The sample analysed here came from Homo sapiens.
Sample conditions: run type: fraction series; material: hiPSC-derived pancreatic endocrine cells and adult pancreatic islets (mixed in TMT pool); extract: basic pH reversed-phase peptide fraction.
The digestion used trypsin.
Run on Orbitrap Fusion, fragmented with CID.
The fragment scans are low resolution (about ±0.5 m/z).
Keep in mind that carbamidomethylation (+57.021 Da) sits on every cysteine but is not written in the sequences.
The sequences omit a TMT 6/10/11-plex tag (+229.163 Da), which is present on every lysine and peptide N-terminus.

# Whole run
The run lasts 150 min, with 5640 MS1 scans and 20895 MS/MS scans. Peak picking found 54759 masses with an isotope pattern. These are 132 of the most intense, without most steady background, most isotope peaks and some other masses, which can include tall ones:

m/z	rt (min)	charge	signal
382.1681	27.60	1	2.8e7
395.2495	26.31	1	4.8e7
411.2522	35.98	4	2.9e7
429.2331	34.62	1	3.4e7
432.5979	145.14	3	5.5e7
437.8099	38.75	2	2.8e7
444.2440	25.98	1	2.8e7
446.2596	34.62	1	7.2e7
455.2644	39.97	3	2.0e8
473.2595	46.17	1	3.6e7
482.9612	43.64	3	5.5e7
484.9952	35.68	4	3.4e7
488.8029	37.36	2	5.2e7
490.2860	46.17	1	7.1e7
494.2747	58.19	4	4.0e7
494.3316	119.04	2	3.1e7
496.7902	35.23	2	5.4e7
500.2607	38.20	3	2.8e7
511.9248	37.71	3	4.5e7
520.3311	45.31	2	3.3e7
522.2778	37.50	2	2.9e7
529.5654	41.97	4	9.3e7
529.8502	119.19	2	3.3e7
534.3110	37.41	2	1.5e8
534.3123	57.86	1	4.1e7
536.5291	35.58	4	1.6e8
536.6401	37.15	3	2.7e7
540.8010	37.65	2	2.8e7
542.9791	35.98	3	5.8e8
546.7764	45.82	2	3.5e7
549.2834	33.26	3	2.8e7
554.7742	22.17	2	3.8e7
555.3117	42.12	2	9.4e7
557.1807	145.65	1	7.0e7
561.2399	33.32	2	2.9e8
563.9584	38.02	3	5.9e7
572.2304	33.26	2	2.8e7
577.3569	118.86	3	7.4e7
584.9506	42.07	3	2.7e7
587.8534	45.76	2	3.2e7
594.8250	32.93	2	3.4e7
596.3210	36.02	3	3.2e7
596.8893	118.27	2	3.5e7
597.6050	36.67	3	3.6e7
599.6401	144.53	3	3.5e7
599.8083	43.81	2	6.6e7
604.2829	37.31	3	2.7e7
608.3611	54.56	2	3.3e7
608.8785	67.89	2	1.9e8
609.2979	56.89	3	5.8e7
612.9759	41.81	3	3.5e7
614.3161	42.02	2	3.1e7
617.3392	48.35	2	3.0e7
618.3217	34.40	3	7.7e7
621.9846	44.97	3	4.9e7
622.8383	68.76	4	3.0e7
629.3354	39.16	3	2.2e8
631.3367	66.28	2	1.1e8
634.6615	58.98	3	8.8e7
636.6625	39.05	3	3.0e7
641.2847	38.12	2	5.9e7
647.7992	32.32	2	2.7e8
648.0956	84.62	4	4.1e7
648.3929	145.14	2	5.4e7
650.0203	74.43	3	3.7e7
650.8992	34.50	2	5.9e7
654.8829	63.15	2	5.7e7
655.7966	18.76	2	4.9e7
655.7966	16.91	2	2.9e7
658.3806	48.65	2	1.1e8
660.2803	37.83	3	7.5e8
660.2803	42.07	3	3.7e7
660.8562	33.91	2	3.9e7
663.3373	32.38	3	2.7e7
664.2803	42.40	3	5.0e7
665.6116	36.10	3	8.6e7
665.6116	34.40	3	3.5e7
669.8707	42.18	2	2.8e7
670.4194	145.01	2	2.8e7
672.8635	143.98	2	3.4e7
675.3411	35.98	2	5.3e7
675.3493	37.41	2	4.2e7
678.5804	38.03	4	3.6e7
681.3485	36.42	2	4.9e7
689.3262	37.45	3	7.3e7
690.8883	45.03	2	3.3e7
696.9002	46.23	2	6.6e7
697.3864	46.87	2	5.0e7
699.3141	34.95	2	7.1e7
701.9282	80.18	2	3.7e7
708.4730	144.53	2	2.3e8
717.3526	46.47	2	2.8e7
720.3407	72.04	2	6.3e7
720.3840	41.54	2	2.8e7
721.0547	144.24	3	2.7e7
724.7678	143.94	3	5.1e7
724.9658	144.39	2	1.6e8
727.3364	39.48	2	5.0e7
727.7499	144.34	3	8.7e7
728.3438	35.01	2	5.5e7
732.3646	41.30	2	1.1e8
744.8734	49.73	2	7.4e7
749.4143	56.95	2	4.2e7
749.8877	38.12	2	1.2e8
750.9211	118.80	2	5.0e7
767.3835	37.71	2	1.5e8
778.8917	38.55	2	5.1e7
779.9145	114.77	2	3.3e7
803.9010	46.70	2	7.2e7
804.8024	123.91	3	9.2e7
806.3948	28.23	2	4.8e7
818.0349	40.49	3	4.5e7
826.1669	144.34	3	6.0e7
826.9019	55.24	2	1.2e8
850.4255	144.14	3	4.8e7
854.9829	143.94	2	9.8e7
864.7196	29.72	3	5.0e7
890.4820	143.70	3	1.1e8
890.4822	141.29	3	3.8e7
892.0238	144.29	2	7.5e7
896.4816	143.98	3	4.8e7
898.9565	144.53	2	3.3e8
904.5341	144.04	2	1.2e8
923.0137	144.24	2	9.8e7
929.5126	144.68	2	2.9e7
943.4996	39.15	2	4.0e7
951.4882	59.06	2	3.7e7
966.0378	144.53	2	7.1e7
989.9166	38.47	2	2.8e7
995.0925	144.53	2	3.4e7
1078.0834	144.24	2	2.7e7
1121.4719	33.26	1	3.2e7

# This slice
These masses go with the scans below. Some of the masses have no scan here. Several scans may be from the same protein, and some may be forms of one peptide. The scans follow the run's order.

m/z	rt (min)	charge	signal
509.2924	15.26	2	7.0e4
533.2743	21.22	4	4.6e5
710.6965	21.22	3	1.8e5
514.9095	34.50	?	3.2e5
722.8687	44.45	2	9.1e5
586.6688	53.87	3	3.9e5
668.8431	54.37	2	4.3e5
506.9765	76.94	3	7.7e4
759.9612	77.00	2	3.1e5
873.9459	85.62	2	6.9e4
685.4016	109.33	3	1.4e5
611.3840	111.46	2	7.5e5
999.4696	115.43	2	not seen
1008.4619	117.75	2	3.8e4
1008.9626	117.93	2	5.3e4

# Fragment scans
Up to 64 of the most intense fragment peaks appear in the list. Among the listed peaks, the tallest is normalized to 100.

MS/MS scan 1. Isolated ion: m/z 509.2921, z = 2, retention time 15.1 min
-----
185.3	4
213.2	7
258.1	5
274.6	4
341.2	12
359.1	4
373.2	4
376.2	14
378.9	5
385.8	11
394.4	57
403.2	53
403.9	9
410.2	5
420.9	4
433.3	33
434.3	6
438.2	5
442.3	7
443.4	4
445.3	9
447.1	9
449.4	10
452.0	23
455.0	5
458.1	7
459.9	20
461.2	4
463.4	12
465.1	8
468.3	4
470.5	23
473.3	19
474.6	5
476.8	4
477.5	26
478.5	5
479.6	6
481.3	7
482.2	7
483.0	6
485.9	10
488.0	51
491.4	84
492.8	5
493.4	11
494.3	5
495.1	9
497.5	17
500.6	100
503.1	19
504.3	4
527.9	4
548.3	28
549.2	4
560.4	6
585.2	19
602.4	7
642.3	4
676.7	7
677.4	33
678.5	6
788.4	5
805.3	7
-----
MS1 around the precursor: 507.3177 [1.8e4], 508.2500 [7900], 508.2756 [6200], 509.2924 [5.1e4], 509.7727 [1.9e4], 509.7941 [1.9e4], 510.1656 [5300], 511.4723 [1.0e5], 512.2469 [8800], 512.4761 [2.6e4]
Ions assigned: no assignments
Sequence: not identified

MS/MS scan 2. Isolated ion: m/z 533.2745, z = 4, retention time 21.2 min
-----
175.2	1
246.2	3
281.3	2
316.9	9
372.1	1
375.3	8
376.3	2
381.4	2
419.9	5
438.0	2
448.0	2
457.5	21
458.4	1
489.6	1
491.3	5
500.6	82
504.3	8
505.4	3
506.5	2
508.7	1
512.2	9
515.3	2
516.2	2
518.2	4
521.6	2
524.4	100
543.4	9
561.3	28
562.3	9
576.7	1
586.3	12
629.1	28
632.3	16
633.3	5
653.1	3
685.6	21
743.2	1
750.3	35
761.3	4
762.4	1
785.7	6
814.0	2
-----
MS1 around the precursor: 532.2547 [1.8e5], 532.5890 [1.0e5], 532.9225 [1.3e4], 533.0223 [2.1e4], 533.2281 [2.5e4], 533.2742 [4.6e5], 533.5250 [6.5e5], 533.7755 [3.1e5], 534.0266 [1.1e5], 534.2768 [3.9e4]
Ions assigned: 246.2: y2, 375.3: y3, 504.3: y4, 561.3: y5, 281.3: y5^2+, 632.3: y6, 316.9: y6^2+, 761.3: y7, 381.4: y7^2+, 685.6: b10^2+, 457.5: b10^3+, 750.3: b11^2+, 500.6: b11^3+, 785.7: b12^2+, 814.0: b13^2+, 586.3: b14^3+, 524.4: b2-18 or b12^3+, 543.4: y5-18 or b13^3+, 629.1: b9^2+ or b15^3+, 376.3: y3 M+1, 505.4: y4 M+1, 562.3: y5 M+1, 633.3: y6 M+1, 762.4: y7 M+1
Sequence: RRQEEEAGALEAGEEAR [very high, 99%]
From: Myosin-14 (MYH14, Q7Z406)

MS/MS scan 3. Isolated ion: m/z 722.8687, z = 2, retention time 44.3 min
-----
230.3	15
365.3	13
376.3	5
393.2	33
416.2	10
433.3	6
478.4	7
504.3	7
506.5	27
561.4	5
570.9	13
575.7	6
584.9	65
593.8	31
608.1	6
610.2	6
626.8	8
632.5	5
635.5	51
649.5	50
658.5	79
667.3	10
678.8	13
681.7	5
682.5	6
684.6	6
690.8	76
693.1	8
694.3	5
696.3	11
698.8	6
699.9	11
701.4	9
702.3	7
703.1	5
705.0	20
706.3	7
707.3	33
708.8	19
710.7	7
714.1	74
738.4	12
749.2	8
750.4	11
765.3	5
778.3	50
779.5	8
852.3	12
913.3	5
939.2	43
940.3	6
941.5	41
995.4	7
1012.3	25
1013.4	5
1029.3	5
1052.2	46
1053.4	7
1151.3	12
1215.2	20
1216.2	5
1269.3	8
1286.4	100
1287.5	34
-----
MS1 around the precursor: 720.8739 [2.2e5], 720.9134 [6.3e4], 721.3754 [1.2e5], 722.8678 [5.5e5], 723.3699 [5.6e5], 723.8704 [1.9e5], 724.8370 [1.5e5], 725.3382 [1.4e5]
Ions assigned: 433.3: y3, 504.3: y4, 667.3: y5, 738.4: y6, 852.3: y7, 939.2: y8, 1052.2: y9, 393.2: b1, 506.5: b2, 707.3: b4, 778.3: b5, 941.5: b6, 1012.3: b7, 584.9: b8^2+, 649.5: b9^2+, 416.2: y3-17, 995.4: b7-17, 365.3: a1, 478.4: a2, 750.4: a5, 714.1: precursor-18^2+, 779.5: b5 M+1, 940.3: y8 M+1, 1013.4: b7 M+1
Sequence: YLSNAYAREE [very high, 99%]
From: Chloride intracellular channel protein 1 (CLIC1, O00299)

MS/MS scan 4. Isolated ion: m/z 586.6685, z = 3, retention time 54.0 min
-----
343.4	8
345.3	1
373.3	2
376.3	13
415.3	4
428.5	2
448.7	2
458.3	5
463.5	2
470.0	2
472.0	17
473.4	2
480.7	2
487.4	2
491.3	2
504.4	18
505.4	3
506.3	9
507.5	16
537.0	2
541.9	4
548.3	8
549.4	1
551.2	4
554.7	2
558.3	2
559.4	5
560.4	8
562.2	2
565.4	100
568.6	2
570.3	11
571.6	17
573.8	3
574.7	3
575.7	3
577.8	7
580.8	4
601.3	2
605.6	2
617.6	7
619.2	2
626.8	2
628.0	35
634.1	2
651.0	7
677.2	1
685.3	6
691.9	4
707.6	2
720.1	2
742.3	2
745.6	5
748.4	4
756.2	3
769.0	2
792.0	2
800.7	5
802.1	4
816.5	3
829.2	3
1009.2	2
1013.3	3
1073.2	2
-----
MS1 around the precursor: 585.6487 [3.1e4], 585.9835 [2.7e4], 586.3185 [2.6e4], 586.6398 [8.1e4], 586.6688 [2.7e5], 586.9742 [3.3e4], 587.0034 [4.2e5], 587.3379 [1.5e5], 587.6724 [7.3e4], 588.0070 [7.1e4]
Ions assigned: 376.3: y1, 504.4: y2, 617.6: y3, 745.6: y4, 373.3: y4^2+, 816.5: y5, 651.0: y9^2+, 458.3: b2, 415.3: b5^2+, 472.0: b6^2+, 507.5: b7^2+, 571.6: b8^2+, 628.0: b9^2+, 691.9: b10^2+, 505.4: y2 M+1
Sequence: NNN(+0.98)QQLAQLQK [low, 50%] or N(+0.98)NNQQLAQLQK [very low, 15%] or NNNQ(+0.98)QLAQLQK [very low, 10%] or NNNQQ(+0.98)LAQLQK [very low, 10%] or other [very low, 15%]
From: Nck-associated protein 1 (NCKAP1, Q9Y2A7)

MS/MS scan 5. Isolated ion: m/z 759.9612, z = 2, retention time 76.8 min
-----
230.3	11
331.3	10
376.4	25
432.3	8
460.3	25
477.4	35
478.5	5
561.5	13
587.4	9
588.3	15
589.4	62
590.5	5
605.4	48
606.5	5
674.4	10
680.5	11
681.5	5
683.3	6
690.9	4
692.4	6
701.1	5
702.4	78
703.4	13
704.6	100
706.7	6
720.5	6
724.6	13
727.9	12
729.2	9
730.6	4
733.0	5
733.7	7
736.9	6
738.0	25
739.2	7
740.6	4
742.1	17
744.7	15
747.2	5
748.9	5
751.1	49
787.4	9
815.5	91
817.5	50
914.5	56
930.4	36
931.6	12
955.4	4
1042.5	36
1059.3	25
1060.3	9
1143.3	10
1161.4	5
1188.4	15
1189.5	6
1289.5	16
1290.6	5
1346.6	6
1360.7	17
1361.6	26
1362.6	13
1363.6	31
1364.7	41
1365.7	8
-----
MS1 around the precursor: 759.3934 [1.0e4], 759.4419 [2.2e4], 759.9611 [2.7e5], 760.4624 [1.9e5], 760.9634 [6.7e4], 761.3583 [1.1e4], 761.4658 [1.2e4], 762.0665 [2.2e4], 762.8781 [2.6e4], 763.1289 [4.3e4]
Ions assigned: 376.4: y1, 477.4: y2, 605.4: y3, 704.6: y4, 817.5: y5, 930.4: y6, 331.3: b1, 460.3: b2, 589.4: b3, 702.4: b4, 815.5: b5, 914.5: b6, 1042.5: b7, 587.4: y3-18, 588.3: y3-17, 432.3: a2, 561.5: a3, 674.4: a4, 751.1: precursor-18^2+, 478.5: y2 M+1, 590.5: b3 M+1, 606.5: y3 M+1, 703.4: b4 M+1, 931.6: y6 M+1
Sequence: TEELIVQTK [very high, 99%]
From: Neurolysin, mitochondrial (NLN, Q9BYT8)

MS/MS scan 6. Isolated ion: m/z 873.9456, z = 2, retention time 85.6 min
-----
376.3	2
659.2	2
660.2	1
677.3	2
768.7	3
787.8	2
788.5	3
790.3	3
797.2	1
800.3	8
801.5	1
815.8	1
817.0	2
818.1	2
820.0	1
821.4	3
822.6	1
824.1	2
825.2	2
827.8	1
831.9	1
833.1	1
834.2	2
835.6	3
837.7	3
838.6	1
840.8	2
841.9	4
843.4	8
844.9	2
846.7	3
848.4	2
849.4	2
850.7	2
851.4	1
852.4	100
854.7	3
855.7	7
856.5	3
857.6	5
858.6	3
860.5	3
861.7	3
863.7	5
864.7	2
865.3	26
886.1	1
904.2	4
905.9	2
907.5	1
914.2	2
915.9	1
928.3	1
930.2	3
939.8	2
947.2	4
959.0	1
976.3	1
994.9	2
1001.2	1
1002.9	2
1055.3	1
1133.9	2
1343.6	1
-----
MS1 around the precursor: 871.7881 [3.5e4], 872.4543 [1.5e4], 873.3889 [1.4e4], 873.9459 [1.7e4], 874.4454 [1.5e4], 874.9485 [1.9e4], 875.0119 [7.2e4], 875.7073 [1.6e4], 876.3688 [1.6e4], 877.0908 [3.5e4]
Ions assigned: no assignments
Sequence: not identified

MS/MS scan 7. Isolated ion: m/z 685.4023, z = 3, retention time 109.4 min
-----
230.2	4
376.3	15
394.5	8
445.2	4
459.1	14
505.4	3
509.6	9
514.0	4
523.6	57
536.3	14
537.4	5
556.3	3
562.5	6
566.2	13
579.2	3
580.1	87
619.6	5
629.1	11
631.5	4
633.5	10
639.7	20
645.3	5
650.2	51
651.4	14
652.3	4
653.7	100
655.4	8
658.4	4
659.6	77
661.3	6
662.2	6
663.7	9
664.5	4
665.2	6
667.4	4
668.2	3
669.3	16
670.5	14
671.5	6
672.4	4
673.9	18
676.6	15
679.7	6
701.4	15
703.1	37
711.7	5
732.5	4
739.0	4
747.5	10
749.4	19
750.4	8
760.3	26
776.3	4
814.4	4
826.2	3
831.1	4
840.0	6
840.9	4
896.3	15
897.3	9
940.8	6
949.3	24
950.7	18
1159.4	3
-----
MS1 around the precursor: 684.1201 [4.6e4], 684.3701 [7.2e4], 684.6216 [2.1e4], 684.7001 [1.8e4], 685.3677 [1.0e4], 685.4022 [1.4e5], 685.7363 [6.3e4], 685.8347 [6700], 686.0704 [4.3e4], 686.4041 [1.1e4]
Ions assigned: 376.3: y1, 536.3: y2, 650.2: y3, 749.4: y4, 896.3: y5, 505.4: y6^2+, 394.5: b3^2+, 459.1: b4^2+, 523.6: b5^2+, 580.1: b6^2+, 653.7: b7^2+, 703.1: b8^2+, 760.3: b9^2+, 840.0: b10^2+, 537.4: y2 M+1, 750.4: y4 M+1, 897.3: y5 M+1
Sequence: KTVEELFVNCK [very high, 99%]
From: Activating signal cointegrator 1 complex subunit 3 (ASCC3, Q8N3C0)

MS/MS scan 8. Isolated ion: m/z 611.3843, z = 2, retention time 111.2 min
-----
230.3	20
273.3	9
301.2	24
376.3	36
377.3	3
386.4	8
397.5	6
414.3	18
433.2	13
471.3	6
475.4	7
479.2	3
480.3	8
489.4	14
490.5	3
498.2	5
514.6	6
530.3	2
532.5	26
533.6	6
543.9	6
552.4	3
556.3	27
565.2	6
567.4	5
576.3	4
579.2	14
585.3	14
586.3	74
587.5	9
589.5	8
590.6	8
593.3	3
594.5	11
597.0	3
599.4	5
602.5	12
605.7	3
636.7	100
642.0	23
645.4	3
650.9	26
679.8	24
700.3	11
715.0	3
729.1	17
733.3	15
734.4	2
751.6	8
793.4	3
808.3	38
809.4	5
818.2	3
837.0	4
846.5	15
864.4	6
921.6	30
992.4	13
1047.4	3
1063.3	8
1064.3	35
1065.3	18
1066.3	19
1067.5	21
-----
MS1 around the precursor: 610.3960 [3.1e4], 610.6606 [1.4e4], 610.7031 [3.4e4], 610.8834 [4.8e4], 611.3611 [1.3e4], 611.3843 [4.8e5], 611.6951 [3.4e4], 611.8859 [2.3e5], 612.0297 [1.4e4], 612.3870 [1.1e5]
Ions assigned: 376.3: y1, 489.4: y2, 751.6: y4, 808.3: y5, 921.6: y6, 301.2: b1, 414.3: b2, 471.3: b3, 586.3: b4, 733.3: b5, 846.5: b6, 273.3: a1, 386.4: a2, 602.5: precursor-18^2+, 377.3: y1 M+1, 490.5: y2 M+1, 587.5: b4 M+1, 809.4: y5 M+1
Sequence: AIGDFLK [very high, 99%]
From: Protein Wnt-3a (WNT3A, P56704) (or a close relative)

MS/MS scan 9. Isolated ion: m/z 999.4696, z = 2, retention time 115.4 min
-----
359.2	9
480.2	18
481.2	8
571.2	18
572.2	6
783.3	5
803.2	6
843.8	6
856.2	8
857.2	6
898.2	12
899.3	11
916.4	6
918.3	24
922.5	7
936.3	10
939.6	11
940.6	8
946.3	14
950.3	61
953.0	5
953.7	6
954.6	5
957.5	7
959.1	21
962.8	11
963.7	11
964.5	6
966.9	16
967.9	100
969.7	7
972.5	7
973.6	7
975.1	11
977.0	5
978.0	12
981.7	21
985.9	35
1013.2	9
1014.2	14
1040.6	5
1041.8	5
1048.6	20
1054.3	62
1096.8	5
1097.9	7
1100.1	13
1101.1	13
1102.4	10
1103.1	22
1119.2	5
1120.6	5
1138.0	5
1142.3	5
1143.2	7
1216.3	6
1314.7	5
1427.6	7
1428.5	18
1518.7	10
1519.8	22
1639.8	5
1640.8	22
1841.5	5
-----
Ions assigned: 480.2: y4, 856.2: y8, 1100.1: y10, 1314.7: y12, 1427.6: y13, 1639.8: y15, 359.2: b1, 571.2: b3, 783.3: b5, 898.2: b6, 1013.2: b7, 1142.3: b8, 1518.7: b12, 481.2: y4 M+1, 572.2: b3 M+1
Sequence: EPDLVDDEGFGDGFTR [very high, 99%]
From: 2-oxoglutarate and iron-dependent oxygenase domain-containing protein 2 (OGFOD2, Q6N063)

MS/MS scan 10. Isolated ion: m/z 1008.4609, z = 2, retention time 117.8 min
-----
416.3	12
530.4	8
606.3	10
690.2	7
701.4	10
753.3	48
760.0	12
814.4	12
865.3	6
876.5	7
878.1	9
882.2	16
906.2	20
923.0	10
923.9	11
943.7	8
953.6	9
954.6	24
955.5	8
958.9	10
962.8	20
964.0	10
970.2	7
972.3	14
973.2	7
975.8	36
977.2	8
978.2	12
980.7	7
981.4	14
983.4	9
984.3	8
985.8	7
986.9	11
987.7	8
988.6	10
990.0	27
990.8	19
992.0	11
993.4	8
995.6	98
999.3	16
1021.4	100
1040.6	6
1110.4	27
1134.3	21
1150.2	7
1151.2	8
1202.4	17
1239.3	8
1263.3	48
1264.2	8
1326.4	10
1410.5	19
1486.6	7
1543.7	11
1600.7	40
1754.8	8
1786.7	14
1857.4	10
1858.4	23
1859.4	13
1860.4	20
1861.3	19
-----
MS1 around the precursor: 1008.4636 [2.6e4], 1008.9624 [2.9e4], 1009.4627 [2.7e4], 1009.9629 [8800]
Ions assigned: 606.3: y6, 753.3: y7, 882.2: y8, 995.6: y9, 1110.4: y10, 1239.3: y11, 1326.4: y12, 1486.6: y13, 1543.7: y14, 1600.7: y15, 416.3: b1, 530.4: b3, 690.2: b4, 906.2: b6, 1021.4: b7, 1134.3: b8, 1263.3: b9, 1410.5: b10, 1754.8: b14, 865.3: y8-17, 993.4: a7, 999.3: precursor-18^2+, 1264.2: b9 M+1
Sequence: WGGCSEDIEFGGMVSR [very high, 99%]
From: Protein Wnt-3a (WNT3A, P56704)

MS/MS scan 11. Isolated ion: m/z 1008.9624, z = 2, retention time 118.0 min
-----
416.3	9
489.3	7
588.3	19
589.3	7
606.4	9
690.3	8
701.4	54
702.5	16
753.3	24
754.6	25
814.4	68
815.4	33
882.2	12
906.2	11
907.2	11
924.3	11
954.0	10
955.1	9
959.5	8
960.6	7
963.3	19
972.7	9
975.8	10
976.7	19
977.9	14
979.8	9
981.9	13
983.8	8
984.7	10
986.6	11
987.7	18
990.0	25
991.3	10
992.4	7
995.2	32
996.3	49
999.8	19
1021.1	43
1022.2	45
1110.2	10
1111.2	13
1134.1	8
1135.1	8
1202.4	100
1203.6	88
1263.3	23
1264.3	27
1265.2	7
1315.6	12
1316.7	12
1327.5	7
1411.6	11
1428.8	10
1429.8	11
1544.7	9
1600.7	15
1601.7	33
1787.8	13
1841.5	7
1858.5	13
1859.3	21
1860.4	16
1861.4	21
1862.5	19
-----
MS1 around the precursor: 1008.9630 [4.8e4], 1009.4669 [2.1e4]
Ions assigned: 753.3: y7, 882.2: y8, 995.2: y9, 1110.2: y10, 416.3: b1, 690.3: b4, 906.2: b6, 1021.1: b7, 1134.1: b8, 1263.3: b9, 1841.5: b15
Sequence: WGGCSEDIEFGGMVSR picked at isotope +1 [very high, 99%]
From: Protein Wnt-3a (WNT3A, P56704)

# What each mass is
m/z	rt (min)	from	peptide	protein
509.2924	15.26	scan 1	not assigned	-
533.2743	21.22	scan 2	RRQEEEAGALEAGEEAR	MYH14
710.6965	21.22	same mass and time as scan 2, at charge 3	RRQEEEAGALEAGEEAR	MYH14
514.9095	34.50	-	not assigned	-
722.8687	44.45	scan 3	YLSNAYAREE	CLIC1
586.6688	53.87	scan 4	NNN(+0.98)QQLAQLQK (site uncertain)	NCKAP1
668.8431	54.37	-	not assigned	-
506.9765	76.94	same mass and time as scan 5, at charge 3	TEELIVQTK	NLN
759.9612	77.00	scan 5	TEELIVQTK	NLN
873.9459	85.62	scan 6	not assigned	-
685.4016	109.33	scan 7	KTVEELFVNCK	ASCC3
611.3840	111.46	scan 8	AIGDFLK	WNT3A (or a close relative)
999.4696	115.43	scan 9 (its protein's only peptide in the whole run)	EPDLVDDEGFGDGFTR	OGFOD2 (rests on one peptide)
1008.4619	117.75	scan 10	WGGCSEDIEFGGMVSR	WNT3A
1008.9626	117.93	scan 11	WGGCSEDIEFGGMVSR picked at isotope +1	WNT3A

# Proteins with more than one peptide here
- Scans 8, 10 and 11: 2 peptides of Protein Wnt-3a (WNT3A, P56704). These scans cover residues 152-167 and 226-232 of its 352 residues. 1 of the peptides could also come from a close relative.